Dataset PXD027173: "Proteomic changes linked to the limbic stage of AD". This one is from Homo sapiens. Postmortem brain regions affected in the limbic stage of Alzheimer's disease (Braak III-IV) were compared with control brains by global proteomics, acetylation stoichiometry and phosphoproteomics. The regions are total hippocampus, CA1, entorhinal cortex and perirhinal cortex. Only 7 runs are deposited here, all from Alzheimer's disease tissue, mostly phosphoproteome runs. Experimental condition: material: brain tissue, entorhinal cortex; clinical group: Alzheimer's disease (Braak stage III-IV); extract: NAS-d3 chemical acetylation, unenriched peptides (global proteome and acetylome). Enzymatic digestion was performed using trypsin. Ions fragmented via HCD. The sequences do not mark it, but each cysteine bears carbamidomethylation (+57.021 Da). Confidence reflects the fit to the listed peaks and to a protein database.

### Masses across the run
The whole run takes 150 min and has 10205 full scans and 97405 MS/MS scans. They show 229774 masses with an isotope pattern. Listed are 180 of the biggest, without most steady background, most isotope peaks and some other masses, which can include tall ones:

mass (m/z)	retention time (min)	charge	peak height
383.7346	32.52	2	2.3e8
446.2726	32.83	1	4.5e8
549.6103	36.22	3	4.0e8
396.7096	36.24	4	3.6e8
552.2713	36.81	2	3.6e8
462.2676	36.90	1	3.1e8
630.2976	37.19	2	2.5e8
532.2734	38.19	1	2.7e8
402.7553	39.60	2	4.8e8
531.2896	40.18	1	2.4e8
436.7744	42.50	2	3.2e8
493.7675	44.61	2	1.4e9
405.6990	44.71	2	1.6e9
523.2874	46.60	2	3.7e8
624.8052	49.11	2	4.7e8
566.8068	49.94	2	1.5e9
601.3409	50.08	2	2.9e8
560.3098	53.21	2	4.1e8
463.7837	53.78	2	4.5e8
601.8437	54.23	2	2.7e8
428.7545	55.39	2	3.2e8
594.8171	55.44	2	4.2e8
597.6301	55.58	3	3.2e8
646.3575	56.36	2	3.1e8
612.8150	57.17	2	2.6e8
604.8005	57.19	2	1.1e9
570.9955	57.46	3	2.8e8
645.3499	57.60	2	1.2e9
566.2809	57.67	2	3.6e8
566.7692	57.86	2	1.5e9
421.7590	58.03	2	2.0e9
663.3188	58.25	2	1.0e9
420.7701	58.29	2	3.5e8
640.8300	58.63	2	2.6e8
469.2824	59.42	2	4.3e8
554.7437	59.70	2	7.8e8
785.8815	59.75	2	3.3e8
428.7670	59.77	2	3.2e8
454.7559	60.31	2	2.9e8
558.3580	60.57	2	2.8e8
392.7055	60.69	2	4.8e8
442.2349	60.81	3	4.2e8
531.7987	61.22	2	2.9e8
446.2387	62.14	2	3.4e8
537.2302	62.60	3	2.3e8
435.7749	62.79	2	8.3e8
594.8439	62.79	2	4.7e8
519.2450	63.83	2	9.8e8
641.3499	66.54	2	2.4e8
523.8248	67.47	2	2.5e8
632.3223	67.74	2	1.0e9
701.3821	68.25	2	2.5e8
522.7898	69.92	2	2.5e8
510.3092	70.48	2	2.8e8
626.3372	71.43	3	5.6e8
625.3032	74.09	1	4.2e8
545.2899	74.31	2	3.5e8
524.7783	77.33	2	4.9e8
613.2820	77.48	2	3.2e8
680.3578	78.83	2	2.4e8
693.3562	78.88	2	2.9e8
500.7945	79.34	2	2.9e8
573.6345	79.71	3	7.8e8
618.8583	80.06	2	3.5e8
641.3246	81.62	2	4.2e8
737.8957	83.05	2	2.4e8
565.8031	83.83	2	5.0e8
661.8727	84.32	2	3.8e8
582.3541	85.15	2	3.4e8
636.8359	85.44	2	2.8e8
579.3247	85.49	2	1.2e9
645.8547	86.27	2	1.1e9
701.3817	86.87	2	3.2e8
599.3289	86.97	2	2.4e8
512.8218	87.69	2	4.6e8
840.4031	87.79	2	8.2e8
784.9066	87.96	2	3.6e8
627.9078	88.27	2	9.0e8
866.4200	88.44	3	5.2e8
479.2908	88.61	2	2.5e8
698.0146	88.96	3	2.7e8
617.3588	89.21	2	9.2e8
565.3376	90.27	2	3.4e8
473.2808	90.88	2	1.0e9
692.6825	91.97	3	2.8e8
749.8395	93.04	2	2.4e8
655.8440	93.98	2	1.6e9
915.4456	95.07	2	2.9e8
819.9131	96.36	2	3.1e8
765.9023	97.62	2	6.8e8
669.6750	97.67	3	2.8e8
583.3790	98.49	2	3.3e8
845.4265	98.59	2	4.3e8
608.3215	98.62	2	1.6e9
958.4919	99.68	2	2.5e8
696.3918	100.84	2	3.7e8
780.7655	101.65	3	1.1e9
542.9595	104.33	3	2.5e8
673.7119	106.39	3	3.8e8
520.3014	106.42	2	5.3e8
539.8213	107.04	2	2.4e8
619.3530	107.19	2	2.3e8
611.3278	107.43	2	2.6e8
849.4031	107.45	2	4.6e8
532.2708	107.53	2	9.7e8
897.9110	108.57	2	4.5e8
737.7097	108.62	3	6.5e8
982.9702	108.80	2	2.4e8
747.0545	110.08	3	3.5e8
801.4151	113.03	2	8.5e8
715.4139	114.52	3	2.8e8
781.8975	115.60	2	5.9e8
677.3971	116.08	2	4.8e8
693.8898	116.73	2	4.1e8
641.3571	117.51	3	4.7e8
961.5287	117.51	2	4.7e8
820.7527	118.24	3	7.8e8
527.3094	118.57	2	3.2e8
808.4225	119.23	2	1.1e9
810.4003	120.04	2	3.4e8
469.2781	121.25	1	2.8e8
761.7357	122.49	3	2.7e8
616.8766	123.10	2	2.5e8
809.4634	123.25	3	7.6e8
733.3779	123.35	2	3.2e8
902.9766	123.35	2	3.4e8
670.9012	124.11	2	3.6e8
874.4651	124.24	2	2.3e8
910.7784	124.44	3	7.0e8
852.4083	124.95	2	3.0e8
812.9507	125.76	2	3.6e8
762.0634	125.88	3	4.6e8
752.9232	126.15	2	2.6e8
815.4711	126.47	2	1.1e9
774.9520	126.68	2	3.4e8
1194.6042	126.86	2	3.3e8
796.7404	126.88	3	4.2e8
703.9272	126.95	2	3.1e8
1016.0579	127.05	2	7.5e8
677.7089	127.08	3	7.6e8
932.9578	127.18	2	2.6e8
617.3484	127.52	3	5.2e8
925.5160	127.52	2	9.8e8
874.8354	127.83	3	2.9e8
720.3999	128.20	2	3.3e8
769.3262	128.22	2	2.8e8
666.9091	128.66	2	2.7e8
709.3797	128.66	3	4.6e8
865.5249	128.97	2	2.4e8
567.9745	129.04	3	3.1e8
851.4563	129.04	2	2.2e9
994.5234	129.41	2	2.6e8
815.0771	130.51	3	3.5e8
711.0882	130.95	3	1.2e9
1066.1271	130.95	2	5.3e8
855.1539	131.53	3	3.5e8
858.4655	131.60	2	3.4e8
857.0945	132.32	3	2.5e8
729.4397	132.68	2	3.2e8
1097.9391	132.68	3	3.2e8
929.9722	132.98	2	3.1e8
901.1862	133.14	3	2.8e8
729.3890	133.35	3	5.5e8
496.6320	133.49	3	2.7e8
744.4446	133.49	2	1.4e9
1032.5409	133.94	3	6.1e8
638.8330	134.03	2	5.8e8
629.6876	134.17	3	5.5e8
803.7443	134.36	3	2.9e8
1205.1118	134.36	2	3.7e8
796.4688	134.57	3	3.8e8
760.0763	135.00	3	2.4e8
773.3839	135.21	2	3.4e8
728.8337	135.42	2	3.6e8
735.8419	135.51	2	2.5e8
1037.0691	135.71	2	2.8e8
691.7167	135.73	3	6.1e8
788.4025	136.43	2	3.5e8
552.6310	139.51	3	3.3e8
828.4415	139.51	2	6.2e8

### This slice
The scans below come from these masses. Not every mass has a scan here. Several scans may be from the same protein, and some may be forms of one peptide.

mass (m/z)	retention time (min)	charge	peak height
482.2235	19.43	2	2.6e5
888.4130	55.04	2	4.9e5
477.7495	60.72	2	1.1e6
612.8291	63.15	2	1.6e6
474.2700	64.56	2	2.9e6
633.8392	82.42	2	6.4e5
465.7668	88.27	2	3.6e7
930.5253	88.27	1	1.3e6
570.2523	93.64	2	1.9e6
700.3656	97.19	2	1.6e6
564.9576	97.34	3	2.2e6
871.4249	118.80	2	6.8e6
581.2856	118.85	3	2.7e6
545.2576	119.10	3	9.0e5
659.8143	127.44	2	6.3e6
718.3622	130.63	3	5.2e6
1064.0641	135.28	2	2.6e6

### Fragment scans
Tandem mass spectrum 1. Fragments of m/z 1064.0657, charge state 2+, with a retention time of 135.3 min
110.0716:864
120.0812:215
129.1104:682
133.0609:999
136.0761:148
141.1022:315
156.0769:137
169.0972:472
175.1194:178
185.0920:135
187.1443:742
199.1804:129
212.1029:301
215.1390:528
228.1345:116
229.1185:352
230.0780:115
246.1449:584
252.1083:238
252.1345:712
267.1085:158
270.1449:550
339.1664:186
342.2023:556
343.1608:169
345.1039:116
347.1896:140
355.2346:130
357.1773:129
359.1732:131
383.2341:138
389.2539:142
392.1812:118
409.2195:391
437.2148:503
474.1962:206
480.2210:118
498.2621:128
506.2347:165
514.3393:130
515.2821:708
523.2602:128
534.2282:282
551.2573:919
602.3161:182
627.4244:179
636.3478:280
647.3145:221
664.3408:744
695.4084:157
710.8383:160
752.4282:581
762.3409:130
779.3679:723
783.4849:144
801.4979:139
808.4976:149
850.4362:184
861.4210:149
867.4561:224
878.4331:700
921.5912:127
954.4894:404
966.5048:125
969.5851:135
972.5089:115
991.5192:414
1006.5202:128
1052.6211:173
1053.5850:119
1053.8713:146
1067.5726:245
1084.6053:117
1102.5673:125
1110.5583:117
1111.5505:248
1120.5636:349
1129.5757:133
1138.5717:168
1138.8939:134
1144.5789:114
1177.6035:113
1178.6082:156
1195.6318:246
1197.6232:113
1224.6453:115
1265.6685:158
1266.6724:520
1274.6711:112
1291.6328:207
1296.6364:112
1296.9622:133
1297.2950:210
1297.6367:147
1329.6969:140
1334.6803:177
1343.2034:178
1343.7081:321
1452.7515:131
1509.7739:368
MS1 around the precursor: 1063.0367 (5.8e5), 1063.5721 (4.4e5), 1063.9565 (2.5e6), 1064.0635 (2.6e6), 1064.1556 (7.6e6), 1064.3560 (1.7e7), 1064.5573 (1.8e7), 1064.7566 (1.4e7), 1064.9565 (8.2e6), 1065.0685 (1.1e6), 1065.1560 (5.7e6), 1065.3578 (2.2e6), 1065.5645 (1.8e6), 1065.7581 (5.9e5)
Identified fragments: 175.1194 [y(1)], 389.2539 [y(3)], 752.4282 [y(6)], 867.4561 [y(7)], 954.4894 [y(8)], 1067.5726 [y(9)], 1195.6318 [y(10)], 1266.6724 [y(11)], 1452.7515 [y(12)], 1509.7739 [y(13)], 342.2023 [b(3)], 850.4362 [y(7)-NH3], 1178.6082 [y(10)-NH3], 199.1804 [a(2)], 136.0761 [immonium Y]
Interpretation: LLDLYGWAQLSDTYVTLR (0.99)
Protein: Beta-adducin (ADD2, P35612)

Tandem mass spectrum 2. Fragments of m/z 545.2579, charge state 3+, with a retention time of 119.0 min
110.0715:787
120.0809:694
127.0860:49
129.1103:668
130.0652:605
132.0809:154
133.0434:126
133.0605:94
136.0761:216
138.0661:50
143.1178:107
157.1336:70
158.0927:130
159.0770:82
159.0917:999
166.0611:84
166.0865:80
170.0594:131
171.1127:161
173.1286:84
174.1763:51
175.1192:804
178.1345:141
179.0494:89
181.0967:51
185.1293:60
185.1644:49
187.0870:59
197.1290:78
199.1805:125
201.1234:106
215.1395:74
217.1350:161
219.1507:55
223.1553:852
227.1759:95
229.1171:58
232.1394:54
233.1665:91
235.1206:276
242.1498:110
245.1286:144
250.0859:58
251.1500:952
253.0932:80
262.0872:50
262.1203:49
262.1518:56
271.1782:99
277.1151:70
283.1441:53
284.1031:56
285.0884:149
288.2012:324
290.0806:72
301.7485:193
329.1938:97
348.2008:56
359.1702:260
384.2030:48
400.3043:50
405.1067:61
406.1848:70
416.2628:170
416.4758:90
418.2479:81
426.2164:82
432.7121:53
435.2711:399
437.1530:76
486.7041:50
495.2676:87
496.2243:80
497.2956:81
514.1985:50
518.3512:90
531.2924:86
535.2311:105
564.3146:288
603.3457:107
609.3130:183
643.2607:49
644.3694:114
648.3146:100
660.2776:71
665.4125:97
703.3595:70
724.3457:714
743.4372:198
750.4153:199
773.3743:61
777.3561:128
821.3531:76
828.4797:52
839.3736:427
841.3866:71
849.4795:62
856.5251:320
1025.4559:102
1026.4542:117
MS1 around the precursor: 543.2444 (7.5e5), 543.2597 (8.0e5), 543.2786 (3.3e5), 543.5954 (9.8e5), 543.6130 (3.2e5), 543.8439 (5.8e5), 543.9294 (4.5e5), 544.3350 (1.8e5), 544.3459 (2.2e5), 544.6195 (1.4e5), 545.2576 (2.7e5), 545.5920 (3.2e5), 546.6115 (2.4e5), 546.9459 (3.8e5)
Identified fragments: 175.1192 [y(1)], 288.2012 [y(2)], 435.2711 [y(3)], 564.3146 [y(4)], 724.3457 [y(5)], 839.3736 [y(6)], 1025.4559 [y(7)], 251.1500 [b(2)], 348.2008 [b(3)], 495.2676 [b(4)], 609.3130 [b(5)], 158.0927 [y(1)-NH3], 271.1782 [y(2)-NH3], 418.2479 [y(3)-NH3], 821.3531 [y(6)-H2O], 223.1553 [a(2)], 217.1350 [internal PF-CO], 245.1286 [internal PF], 262.0872 [internal CE-CO], 262.1203 [internal FN], 290.0806 [internal CE], 359.1702 [internal PFN], 405.1067 [internal DCE], 660.2776 [internal PFNWD], 110.0715 [immonium H], 120.0809 [immonium F], 133.0434 [immonium C(cam)], 159.0917 [immonium W], 1026.4542 [y(7) 13C]
Interpretation: HIPFNWDCEFIR (0.99)
Protein: Electrogenic aspartate/glutamate antiporter SLC25A12, mitochondrial (SLC25A12, O75746)

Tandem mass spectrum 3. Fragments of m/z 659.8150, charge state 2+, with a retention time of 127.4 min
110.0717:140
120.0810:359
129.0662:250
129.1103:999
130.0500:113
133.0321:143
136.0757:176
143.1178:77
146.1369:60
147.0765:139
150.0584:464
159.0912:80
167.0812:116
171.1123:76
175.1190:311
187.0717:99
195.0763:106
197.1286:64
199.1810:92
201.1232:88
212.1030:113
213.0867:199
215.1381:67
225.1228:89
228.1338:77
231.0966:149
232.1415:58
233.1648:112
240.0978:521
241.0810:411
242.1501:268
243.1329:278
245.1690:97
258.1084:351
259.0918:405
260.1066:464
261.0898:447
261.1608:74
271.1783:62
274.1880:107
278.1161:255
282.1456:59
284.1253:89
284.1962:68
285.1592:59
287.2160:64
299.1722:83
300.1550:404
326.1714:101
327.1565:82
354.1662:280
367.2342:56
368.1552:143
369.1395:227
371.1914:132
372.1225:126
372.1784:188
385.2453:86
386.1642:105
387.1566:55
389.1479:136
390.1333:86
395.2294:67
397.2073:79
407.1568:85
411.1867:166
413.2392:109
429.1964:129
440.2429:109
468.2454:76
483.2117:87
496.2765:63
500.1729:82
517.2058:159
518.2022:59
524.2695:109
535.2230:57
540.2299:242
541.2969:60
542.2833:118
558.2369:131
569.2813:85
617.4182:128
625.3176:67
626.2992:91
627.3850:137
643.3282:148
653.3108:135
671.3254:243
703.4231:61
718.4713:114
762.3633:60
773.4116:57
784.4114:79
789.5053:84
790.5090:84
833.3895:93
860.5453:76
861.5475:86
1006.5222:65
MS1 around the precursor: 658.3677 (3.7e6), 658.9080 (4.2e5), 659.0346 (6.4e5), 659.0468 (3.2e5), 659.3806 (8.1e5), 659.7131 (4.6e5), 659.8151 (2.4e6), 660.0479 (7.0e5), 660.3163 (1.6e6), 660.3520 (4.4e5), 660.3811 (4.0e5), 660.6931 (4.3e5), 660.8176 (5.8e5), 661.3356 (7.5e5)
Identified fragments: 150.0584 [y(1)], 278.1161 [y(2)], 407.1568 [y(3)], 535.2230 [y(4)], 259.0918 [b(2)], 372.1784 [b(3)], 558.2369 [b(5)], 671.3254 [b(6)], 784.4114 [b(7)], 260.1066 [y(2)-H2O], 261.0898 [y(2)-NH3], 389.1479 [y(3)-H2O], 390.1333 [y(3)-NH3], 517.2058 [y(4)-H2O], 241.0810 [b(2)-H2O], 354.1662 [b(3)-H2O], 483.2117 [b(4)-H2O], 540.2299 [b(5)-H2O], 653.3108 [b(6)-H2O], 231.0966 [a(2)], 643.3282 [a(6)], 282.1456 [internal LEG-H2O], 284.1962 [internal GLI], 300.1550 [internal LEG], 368.1552 [internal QEQ-H2O], 371.1914 [internal IQE], 386.1642 [internal QEQ], 413.2392 [internal LEGL], 429.1964 [internal ELEG]
Interpretation: EELEGLIQEQM (0.99)
Protein: Beta-adducin (ADD2, P35612)

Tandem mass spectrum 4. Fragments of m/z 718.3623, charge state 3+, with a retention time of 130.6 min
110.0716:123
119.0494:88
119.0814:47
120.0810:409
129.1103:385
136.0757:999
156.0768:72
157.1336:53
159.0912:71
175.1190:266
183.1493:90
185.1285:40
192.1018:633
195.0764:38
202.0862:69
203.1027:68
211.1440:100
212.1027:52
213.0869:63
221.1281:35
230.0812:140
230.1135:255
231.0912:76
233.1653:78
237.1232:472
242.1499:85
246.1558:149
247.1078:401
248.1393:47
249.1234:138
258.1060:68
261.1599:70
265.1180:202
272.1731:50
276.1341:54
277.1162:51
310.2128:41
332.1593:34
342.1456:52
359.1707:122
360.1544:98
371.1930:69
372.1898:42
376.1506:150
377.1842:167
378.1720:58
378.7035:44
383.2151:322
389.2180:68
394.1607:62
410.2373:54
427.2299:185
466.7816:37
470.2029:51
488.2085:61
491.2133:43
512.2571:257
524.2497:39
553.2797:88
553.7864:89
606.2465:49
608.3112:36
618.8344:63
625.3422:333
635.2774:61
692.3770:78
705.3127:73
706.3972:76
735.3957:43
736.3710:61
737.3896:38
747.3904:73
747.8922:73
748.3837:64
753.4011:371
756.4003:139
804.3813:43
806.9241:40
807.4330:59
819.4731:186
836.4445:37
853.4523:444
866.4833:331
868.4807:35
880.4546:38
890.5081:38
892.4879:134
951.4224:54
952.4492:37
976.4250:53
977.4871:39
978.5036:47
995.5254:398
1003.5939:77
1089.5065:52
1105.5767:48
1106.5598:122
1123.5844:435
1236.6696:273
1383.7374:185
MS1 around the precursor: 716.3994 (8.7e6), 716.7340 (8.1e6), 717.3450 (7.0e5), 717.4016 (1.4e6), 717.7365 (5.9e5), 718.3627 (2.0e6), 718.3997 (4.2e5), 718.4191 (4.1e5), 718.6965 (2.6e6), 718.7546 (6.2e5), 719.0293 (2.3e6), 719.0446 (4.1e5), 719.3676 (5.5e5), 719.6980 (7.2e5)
Identified fragments: 175.1190 [y(1)], 246.1558 [y(2)], 383.2151 [y(3)], 512.2571 [y(4)], 625.3422 [y(5)], 753.4011 [y(6)], 866.4833 [y(7)], 995.5254 [y(8)], 1123.5844 [y(9)], 1236.6696 [y(10)], 618.8344 [y(10)^2], 1383.7374 [y(11)], 692.3770 [y(11)^2], 756.4003 [y(12)^2], 806.9241 [y(13)^2], 880.4546 [y(14)^2], 265.1180 [b(2)], 394.1607 [b(3)], 608.3112 [y(5)-NH3], 735.3957 [y(6)-H2O], 736.3710 [y(6)-NH3], 978.5036 [y(8)-NH3], 1105.5767 [y(9)-H2O], 1106.5598 [y(9)-NH3], 553.7864 [y(9)-NH3^2], 747.3904 [y(12)-H2O^2], 747.8922 [y(12)-NH3^2], 247.1078 [b(2)-H2O], 376.1506 [b(3)-H2O], 237.1232 [a(2)], 212.1027 [internal TQ-H2O], 221.1281 [internal FT-CO], 230.1135 [internal TQ], 233.1653 [internal FL-CO], 242.1499 [internal LQ], 248.1393 [internal QF-CO], 249.1234 [internal FT], 258.1060 [internal QE], 261.1599 [internal FL], 276.1341 [internal QF], 277.1162 [internal EF], 359.1707 [internal FTQ-H2O], 371.1930 [internal LQE], 377.1842 [internal FTQ], 389.2180 [internal QFL], 524.2497 [internal FTQF], 110.0716 [immonium H], 120.0810 [immonium F], 136.0757 [immonium Y], 807.4330 [y(13)^2 13C]
Interpretation: YTEFTQFLQELQLEHAR (0.99)
Protein: Electrogenic aspartate/glutamate antiporter SLC25A12, mitochondrial (SLC25A12, O75746)

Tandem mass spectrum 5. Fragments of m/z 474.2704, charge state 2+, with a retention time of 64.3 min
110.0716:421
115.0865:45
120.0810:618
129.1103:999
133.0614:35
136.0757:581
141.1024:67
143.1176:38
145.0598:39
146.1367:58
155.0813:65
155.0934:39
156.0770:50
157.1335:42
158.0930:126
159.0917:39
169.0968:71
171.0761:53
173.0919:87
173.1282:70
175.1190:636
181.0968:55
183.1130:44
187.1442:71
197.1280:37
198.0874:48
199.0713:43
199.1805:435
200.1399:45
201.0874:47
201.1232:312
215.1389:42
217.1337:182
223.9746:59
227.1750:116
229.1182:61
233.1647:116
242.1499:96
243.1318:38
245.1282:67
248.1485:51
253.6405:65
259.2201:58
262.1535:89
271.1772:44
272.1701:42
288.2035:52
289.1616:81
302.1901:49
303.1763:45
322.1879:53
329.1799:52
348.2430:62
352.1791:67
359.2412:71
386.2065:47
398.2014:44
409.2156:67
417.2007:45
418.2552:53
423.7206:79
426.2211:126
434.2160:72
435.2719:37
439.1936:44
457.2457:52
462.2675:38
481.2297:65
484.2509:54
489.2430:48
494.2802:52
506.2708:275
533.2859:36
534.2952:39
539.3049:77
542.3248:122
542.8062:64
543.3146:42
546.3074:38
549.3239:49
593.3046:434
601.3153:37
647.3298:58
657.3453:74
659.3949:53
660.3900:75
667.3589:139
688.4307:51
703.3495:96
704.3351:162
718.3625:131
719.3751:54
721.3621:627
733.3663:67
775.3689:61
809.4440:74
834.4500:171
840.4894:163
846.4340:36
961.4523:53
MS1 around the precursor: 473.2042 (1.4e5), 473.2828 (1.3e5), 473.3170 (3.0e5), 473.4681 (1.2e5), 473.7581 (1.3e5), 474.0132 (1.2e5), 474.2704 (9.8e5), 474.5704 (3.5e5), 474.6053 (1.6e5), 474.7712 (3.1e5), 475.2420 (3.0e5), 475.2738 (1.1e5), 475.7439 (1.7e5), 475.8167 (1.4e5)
Identified fragments: 175.1190 [y(1)], 322.1879 [y(2)], 409.2156 [y(3)], 506.2708 [y(4)], 253.6405 [y(4)^2], 593.3046 [y(5)], 721.3621 [y(6)], 834.4500 [y(7)], 227.1750 [b(2)], 158.0930 [y(1)-NH3], 489.2430 [y(4)-NH3], 245.1282 [y(4)-NH3^2], 703.3495 [y(6)-H2O], 704.3351 [y(6)-NH3], 352.1791 [y(6)-H2O^2], 199.1805 [a(2)], 329.1799 [internal LQS], 120.0810 [immonium F]
Interpretation: ILQSPSFR (0.99)
Protein: Beta-adducin (ADD2, P35612)

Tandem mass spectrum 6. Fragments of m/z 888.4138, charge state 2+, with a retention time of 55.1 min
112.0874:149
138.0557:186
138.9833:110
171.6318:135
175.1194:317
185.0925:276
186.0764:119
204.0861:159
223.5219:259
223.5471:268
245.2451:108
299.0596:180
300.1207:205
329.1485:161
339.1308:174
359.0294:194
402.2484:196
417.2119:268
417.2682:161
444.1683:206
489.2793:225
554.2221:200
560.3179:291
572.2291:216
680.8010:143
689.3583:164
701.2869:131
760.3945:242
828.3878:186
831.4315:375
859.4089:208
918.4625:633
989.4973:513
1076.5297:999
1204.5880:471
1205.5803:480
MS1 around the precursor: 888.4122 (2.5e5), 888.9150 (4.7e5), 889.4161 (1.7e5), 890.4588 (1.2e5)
Identified fragments: 175.1194 [y(1)], 402.2484 [y(4)], 489.2793 [y(5)], 560.3179 [y(6)], 689.3583 [y(7)], 760.3945 [y(8)], 831.4315 [y(9)], 918.4625 [y(10)], 989.4973 [y(11)], 1076.5297 [y(12)], 1204.5880 [y(13)], 300.1207 [b(3)], 444.1683 [b(5)], 572.2291 [b(6)], 339.1308 [b(4)-H2O], 554.2221 [b(6)-H2O], 185.0925 [a(2)], 112.0874 [immonium R-NH3]
Interpretation: DPSGSQQSASAAEASGGLR (0.99)
Protein: Sphingosine 1-phosphate receptor 5 (S1PR5, Q9H228)

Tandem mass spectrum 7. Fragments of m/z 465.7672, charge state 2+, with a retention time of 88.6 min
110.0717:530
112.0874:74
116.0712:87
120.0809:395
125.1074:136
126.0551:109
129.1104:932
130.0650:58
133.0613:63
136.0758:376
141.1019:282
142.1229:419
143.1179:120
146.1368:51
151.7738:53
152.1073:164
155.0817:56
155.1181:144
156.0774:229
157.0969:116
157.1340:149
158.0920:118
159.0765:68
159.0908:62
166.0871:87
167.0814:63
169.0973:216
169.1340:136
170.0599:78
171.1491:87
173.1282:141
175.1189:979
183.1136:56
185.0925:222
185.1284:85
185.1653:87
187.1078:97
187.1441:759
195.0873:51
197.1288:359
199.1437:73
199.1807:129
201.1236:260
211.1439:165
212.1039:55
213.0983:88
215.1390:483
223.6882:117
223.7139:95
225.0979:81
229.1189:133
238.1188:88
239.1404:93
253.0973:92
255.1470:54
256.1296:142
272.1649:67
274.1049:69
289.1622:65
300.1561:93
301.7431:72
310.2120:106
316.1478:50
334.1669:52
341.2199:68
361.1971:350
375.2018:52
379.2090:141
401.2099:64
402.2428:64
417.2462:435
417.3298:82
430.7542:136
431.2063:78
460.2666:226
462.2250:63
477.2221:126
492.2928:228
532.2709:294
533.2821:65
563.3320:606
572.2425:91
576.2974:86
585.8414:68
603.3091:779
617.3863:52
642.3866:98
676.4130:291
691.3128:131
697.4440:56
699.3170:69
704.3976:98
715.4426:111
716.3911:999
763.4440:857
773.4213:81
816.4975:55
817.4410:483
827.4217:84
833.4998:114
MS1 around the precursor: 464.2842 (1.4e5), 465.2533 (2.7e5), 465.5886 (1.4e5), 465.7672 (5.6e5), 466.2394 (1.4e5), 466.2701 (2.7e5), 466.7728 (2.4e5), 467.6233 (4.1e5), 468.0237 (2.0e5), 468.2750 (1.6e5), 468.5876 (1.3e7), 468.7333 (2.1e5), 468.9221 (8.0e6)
Identified fragments: 175.1189 [y(1)], 417.2462 [y(3)], 532.2709 [y(4)], 603.3091 [y(5)], 716.3911 [y(6)], 817.4410 [y(7)], 215.1390 [b(2)], 158.0920 [y(1)-NH3], 197.1288 [b(2)-H2O], 310.2120 [b(3)-H2O], 187.1441 [a(2)], 300.1561 [internal LAD], 112.0874 [immonium R-NH3]
Interpretation: LTLADIER (0.95)
Protein: Electrogenic aspartate/glutamate antiporter SLC25A12, mitochondrial (SLC25A12, O75746)

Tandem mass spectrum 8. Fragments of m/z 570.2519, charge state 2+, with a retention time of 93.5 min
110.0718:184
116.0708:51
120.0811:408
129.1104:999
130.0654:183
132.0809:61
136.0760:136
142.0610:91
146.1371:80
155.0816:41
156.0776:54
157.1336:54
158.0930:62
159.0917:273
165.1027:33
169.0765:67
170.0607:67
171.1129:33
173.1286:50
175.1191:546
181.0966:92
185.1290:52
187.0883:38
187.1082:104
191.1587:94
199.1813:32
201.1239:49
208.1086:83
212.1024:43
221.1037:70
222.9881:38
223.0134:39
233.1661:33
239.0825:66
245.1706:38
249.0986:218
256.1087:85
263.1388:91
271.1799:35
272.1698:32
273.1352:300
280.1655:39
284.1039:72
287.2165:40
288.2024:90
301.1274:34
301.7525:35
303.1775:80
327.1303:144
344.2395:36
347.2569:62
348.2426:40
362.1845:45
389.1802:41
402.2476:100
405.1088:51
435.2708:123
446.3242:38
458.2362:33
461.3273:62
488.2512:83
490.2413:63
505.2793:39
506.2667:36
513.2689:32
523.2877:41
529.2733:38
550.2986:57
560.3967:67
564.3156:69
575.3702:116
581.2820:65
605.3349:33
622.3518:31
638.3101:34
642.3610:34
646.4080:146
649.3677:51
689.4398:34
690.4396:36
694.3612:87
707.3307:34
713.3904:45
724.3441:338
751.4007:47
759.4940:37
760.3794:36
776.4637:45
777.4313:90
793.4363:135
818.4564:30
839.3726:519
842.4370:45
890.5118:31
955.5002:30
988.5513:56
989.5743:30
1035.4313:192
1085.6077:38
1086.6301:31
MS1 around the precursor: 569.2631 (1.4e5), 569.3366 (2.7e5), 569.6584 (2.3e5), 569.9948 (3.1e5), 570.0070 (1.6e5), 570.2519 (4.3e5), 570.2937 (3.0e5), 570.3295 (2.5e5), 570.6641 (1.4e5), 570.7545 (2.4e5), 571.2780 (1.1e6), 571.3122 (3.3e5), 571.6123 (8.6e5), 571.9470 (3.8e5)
Compared with scan 2, the neutral mass is about 494.26 Da lighter. Shared peaks include that scan's y(1), y(2), y(3), y(4), y(5) and y(6).
Identified fragments: 175.1191 [y(1)], 288.2024 [y(2)], 435.2708 [y(3)], 564.3156 [y(4)], 724.3441 [y(5)], 839.3726 [y(6)], 301.1274 [b(2)], 158.0930 [y(1)-NH3], 271.1799 [y(2)-NH3], 284.1039 [b(2)-NH3], 273.1352 [a(2)], 405.1088 [internal DCE], 120.0811 [immonium F], 159.0917 [immonium W]
Interpretation: NWDCEFIR (0.99)
Protein: Electrogenic aspartate/glutamate antiporter SLC25A12, mitochondrial (SLC25A12, O75746)

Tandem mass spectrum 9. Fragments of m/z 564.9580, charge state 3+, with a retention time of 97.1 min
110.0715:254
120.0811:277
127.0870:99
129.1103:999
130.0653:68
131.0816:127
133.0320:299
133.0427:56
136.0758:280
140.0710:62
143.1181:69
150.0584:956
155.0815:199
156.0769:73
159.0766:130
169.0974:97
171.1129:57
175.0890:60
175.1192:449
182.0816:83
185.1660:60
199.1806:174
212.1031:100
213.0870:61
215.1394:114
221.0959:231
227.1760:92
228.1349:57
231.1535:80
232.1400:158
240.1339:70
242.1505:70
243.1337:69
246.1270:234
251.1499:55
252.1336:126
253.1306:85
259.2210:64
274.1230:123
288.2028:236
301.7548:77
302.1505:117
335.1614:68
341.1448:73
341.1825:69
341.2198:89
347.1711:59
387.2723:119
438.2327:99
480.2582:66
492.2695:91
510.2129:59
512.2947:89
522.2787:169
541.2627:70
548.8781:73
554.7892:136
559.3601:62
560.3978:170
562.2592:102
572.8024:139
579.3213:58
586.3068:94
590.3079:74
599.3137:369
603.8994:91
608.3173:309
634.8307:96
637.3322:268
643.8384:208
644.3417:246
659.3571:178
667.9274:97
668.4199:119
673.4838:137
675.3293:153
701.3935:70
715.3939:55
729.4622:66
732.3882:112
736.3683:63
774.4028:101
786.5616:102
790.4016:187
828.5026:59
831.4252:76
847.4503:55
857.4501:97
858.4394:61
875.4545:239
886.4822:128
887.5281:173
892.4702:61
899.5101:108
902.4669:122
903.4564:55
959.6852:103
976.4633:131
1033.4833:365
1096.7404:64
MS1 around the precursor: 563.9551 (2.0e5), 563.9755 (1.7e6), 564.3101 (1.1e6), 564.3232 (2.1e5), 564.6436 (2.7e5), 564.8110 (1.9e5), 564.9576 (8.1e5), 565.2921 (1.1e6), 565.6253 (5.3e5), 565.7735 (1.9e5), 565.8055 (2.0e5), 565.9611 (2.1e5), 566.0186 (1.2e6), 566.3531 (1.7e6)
Identified fragments: 150.0584 [y(1)], 221.0959 [y(2)], 274.1230 [b(2)], 774.4028 [b(6)], 875.4545 [b(7)], 438.2327 [b(7)^2], 522.2787 [b(9)^2], 572.8024 [b(10)^2], 608.3173 [b(11)^2], 643.8384 [b(12)^2], 857.4501 [b(7)-H2O], 599.3137 [b(11)-H2O^2], 634.8307 [b(12)-H2O^2], 133.0427 [a(1)], 246.1270 [a(2)], 242.1505 [internal AAV], 341.1825 [internal PATA], 110.0715 [immonium H], 644.3417 [b(12)^2 13C]
Interpretation: CIIHLHTPATAAVSAM (0.99)
Protein: Beta-adducin (ADD2, P35612)

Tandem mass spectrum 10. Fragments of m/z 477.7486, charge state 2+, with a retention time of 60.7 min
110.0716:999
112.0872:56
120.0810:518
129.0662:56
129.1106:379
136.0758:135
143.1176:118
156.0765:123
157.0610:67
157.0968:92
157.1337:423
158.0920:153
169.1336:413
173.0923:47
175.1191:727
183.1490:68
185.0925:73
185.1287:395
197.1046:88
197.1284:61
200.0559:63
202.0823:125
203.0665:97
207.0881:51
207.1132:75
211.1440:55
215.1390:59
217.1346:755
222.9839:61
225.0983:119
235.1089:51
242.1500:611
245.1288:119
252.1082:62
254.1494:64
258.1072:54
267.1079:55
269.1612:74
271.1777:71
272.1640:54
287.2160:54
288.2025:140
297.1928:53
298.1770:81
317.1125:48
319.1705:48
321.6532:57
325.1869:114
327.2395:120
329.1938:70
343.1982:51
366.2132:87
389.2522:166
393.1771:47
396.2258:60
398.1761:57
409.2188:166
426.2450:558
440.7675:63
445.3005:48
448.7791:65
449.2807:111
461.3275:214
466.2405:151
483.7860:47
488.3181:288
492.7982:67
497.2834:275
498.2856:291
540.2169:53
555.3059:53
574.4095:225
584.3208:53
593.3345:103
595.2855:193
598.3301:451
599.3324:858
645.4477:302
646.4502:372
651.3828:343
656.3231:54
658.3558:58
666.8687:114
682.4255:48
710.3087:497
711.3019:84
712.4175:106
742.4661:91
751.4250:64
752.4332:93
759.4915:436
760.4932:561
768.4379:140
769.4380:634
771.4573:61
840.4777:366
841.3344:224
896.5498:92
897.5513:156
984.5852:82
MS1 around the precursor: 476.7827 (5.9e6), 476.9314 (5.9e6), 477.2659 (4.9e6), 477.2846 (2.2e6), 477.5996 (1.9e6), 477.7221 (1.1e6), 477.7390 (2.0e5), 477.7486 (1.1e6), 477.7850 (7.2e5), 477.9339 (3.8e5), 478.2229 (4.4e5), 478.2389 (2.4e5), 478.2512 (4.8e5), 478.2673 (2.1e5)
Against scan 1, the neutral mass is about 1172.63 Da lighter. Recurring here: that scan's y(1), y(3) and y(6).
Identified fragments: 175.1191 [y(1)], 288.2025 [y(2)], 389.2522 [y(3)], 488.3181 [y(4)], 651.3828 [y(5)], 752.4332 [y(6)], 203.0665 [b(2)], 158.0920 [y(1)-NH3], 271.1777 [y(2)-NH3], 112.0872 [immonium R-NH3], 136.0758 [immonium Y]
Interpretation: SDTYVTLR (0.90)
Protein: Beta-adducin (ADD2, P35612)

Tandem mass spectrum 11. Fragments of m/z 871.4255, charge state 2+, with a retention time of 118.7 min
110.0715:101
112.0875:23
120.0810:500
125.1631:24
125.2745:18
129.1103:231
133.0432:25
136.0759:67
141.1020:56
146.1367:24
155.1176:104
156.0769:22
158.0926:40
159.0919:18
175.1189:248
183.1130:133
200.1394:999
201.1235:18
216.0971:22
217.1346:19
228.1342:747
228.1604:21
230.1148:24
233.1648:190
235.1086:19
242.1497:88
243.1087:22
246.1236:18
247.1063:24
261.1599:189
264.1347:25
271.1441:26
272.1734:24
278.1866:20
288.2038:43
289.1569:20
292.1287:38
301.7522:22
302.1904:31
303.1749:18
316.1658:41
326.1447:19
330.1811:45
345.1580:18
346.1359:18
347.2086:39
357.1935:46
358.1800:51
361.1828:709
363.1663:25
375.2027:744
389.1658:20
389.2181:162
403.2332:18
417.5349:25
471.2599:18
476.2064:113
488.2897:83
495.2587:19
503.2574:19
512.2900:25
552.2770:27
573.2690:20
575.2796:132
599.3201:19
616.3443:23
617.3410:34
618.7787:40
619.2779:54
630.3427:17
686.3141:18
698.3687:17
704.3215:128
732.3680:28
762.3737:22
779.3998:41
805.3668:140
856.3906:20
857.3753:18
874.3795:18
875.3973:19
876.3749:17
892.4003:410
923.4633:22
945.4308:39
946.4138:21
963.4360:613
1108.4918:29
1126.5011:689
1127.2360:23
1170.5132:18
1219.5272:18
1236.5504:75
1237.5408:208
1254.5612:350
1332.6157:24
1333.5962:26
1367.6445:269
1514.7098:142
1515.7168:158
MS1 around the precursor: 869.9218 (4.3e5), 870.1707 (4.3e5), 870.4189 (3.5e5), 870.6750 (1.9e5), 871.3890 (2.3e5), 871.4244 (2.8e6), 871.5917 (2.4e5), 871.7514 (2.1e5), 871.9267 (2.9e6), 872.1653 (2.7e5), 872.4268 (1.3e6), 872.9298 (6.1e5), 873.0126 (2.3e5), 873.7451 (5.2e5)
Identified fragments: 175.1189 [y(1)], 361.1828 [y(3)], 476.2064 [y(4)], 575.2796 [y(5)], 704.3215 [y(6)], 805.3668 [y(7)], 892.4003 [y(8)], 963.4360 [y(9)], 1126.5011 [y(10)], 1254.5612 [y(11)], 1367.6445 [y(12)], 1514.7098 [y(13)], 228.1342 [b(2)], 375.2027 [b(3)], 488.2897 [b(4)], 616.3443 [b(5)], 158.0926 [y(1)-NH3], 686.3141 [y(6)-H2O], 945.4308 [y(9)-H2O], 946.4138 [y(9)-NH3], 1108.4918 [y(10)-H2O], 1236.5504 [y(11)-H2O], 1237.5408 [y(11)-NH3], 618.7787 [y(11)-H2O^2], 357.1935 [b(3)-H2O], 358.1800 [b(3)-NH3], 471.2599 [b(4)-NH3], 599.3201 [b(5)-NH3], 200.1394 [a(2)], 347.2086 [a(3)], 233.1648 [internal IF-CO], 235.1086 [internal YA], 242.1497 [internal LQ], 261.1599 [internal IF], 264.1347 [internal QY-CO], 292.1287 [internal QY], 363.1663 [internal QYA], 389.1658 [internal ASTE], 389.2181 [internal FLQ], 112.0875 [immonium R-NH3], 120.0810 [immonium F], 136.0759 [immonium Y], 619.2779 [y(11)-H2O^2 13C], 1515.7168 [y(13) 13C]
Interpretation: NIFLQYASTEVDGER (0.99)
Protein: Electrogenic aspartate/glutamate antiporter SLC25A12, mitochondrial (SLC25A12, O75746)

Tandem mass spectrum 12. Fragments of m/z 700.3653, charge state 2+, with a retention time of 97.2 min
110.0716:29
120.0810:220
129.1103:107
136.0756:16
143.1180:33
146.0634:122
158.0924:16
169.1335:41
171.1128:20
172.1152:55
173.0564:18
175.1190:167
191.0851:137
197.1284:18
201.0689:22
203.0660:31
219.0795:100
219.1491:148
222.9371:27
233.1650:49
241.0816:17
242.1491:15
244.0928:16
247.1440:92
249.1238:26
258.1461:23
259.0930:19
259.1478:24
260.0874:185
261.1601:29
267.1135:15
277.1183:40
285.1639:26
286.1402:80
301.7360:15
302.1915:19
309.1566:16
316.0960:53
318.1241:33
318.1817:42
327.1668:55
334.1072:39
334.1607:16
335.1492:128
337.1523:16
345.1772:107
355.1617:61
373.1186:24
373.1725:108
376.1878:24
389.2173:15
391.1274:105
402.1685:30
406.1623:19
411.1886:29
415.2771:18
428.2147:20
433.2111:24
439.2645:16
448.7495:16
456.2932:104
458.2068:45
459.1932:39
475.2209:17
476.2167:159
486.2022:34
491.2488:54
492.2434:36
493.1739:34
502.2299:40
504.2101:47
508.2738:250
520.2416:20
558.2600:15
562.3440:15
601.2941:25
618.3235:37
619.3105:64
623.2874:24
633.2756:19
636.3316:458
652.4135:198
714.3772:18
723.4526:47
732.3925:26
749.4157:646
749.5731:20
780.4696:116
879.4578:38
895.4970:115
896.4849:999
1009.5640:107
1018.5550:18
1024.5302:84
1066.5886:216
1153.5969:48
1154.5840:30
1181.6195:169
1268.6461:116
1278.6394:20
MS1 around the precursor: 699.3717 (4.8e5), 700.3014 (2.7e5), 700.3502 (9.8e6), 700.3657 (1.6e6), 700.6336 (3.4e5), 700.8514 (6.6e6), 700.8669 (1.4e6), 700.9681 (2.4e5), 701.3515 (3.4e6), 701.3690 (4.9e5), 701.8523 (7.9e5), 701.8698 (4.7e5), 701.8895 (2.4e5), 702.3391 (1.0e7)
Identified fragments: 175.1190 [y(1)], 456.2932 [y(4)], 652.4135 [y(6)], 723.4526 [y(7)], 780.4696 [y(8)], 895.4970 [y(9)], 1024.5302 [y(10)], 1153.5969 [y(11)], 247.1440 [b(2)], 376.1878 [b(3)], 158.0924 [y(1)-NH3], 439.2645 [y(4)-NH3], 219.1491 [a(2)], 120.0810 [immonium F]
Interpretation: VFEEDGAPVPALR (0.99)
Protein: Beta-adducin (ADD2, P35612)

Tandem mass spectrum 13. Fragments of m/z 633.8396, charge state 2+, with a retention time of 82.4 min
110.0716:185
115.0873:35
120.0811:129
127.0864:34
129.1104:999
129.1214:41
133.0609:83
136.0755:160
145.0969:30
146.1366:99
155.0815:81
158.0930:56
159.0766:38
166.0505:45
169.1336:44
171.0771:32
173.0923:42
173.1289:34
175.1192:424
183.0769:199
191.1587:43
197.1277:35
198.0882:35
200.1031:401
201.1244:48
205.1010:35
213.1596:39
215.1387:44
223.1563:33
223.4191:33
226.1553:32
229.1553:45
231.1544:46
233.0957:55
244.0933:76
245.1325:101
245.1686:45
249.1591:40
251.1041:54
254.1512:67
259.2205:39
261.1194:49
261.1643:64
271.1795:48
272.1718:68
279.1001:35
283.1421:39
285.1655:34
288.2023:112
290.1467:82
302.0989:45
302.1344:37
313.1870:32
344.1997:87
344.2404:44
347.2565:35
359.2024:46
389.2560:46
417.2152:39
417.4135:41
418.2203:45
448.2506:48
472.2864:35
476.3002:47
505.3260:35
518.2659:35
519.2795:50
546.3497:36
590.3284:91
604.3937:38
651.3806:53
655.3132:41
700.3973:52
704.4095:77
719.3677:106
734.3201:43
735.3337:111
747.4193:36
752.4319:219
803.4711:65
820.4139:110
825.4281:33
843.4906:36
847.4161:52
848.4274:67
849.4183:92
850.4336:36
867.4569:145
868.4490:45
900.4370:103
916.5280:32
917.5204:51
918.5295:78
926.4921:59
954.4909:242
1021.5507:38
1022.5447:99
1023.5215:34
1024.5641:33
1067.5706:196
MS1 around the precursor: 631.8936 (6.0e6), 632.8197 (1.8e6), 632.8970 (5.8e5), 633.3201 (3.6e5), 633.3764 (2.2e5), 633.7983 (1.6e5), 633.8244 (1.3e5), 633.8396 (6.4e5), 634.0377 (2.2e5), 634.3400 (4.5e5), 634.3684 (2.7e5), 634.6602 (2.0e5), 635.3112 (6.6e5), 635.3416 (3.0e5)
Relative to scan 10, this peptide measures about 312.18 Da heavier. Shared peaks include that scan's y(1), y(2), y(3), y(5) and y(6).
Identified fragments: 175.1192 [y(1)], 288.2023 [y(2)], 389.2560 [y(3)], 651.3806 [y(5)], 752.4319 [y(6)], 867.4569 [y(7)], 954.4909 [y(8)], 1067.5706 [y(9)], 200.1031 [b(2)], 313.1870 [b(3)], 158.0930 [y(1)-NH3], 271.1795 [y(2)-NH3], 850.4336 [y(7)-NH3], 183.0769 [b(2)-NH3], 136.0755 [immonium Y]
Interpretation: AQLSDTYVTLR (0.99)
Protein: Beta-adducin (ADD2, P35612)

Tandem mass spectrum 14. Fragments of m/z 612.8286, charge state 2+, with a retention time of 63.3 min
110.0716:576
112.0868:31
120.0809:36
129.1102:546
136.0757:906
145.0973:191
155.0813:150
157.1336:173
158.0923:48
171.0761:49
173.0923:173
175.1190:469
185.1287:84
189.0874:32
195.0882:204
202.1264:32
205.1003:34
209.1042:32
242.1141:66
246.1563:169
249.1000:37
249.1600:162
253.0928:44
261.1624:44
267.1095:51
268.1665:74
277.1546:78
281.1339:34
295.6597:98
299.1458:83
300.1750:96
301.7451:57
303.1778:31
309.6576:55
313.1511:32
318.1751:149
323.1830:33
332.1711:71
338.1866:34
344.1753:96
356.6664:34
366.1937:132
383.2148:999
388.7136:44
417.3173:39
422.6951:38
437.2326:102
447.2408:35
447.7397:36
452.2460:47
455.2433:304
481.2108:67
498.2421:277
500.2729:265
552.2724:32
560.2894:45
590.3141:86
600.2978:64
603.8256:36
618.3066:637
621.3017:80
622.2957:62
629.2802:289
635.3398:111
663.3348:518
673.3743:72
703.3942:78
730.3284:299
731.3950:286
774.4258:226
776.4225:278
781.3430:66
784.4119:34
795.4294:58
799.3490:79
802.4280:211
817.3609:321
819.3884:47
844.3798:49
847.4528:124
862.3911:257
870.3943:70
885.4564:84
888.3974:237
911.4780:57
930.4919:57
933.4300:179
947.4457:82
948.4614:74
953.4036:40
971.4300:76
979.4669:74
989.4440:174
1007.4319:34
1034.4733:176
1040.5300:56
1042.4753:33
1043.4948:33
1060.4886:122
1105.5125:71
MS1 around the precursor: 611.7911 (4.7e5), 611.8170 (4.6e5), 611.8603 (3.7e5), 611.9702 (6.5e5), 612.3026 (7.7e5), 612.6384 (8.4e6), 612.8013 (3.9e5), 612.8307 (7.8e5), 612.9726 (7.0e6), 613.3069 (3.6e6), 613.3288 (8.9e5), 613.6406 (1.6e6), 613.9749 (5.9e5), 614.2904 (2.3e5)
Identified fragments: 175.1190 [y(1)], 246.1563 [y(2)], 560.2894 [y(4)], 673.3743 [y(5)], 774.4258 [y(6)], 911.4780 [y(7)], 1040.5300 [y(8)], 185.1287 [b(2)], 552.2724 [b(5)], 158.0923 [y(1)-NH3], 447.2408 [y(7)-H2O^2], 447.7397 [y(7)-NH3^2], 157.1336 [a(2)], 603.8256 [precursor-H2O^2], 110.0716 [immonium H], 112.0868 [immonium R-NH3]
Interpretation: AIEHTLQWAR (0.70) or AIEHTIQWAR (0.15) or other (0.15)
Leucine and isoleucine cannot be told apart here.
Protein: Ubiquitin-like modifier-activating enzyme 1 (UBA1, P22314) (or a close relative)

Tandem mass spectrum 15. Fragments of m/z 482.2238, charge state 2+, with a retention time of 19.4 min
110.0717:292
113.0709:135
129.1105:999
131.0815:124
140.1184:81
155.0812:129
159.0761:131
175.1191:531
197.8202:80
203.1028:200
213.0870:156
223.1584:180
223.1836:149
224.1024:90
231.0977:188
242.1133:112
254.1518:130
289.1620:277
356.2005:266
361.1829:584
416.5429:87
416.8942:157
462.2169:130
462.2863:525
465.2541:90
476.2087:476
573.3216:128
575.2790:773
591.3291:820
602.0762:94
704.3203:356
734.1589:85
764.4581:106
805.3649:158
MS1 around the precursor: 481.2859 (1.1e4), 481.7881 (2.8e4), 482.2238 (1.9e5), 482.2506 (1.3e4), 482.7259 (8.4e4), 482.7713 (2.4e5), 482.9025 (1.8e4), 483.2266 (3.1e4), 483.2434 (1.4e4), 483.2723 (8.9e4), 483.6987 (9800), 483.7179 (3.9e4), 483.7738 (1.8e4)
Against scan 11, this peptide measures about 778.40 Da lighter. Shared peaks include that scan's y(1), y(3), y(4), y(5), y(6) and y(7).
Identified fragments: 175.1191 [y(1)], 361.1829 [y(3)], 476.2087 [y(4)], 575.2790 [y(5)], 704.3203 [y(6)], 805.3649 [y(7)], 159.0761 [b(2)], 242.1133 [b(3)-H2O], 131.0815 [a(2)]
Interpretation: ASTEVDGER (0.99)
Protein: Electrogenic aspartate/glutamate antiporter SLC25A12, mitochondrial (SLC25A12, O75746)

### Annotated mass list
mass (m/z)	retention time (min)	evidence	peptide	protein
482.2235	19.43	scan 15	ASTEVDGER	SLC25A12
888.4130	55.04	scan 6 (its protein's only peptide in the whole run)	DPSGSQQSASAAEASGGLR	S1PR5 (rests on one peptide)
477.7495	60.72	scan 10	SDTYVTLR	ADD2
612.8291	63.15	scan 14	AIEHTLQWAR (I or L uncertain)	UBA1 (or a close relative)
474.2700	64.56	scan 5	ILQSPSFR	ADD2
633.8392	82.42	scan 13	AQLSDTYVTLR	ADD2
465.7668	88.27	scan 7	LTLADIER	SLC25A12
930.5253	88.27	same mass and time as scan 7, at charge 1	LTLADIER	SLC25A12
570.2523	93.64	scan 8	NWDCEFIR	SLC25A12
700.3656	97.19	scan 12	VFEEDGAPVPALR	ADD2
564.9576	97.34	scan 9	CIIHLHTPATAAVSAM	ADD2
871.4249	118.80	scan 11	NIFLQYASTEVDGER	SLC25A12
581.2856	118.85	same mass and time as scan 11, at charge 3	NIFLQYASTEVDGER	SLC25A12
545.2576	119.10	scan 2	HIPFNWDCEFIR	SLC25A12
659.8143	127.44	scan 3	EELEGLIQEQM	ADD2
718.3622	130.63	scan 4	YTEFTQFLQELQLEHAR	SLC25A12
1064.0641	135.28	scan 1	LLDLYGWAQLSDTYVTLR	ADD2

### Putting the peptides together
- Scans 1, 3, 5, 9, 10, 12 and 13: 7 peptides of Beta-adducin (ADD2, P35612). These scans cover residues 57-75, 143-160, 224-239 and 408-420 of its 726 residues.
- Scans 2, 4, 7, 8, 11 and 15: 6 peptides of Electrogenic aspartate/glutamate antiporter SLC25A12, mitochondrial (SLC25A12, O75746). These scans cover residues 18-32, 123-134, 147-163 and 284-291 of its 678 residues.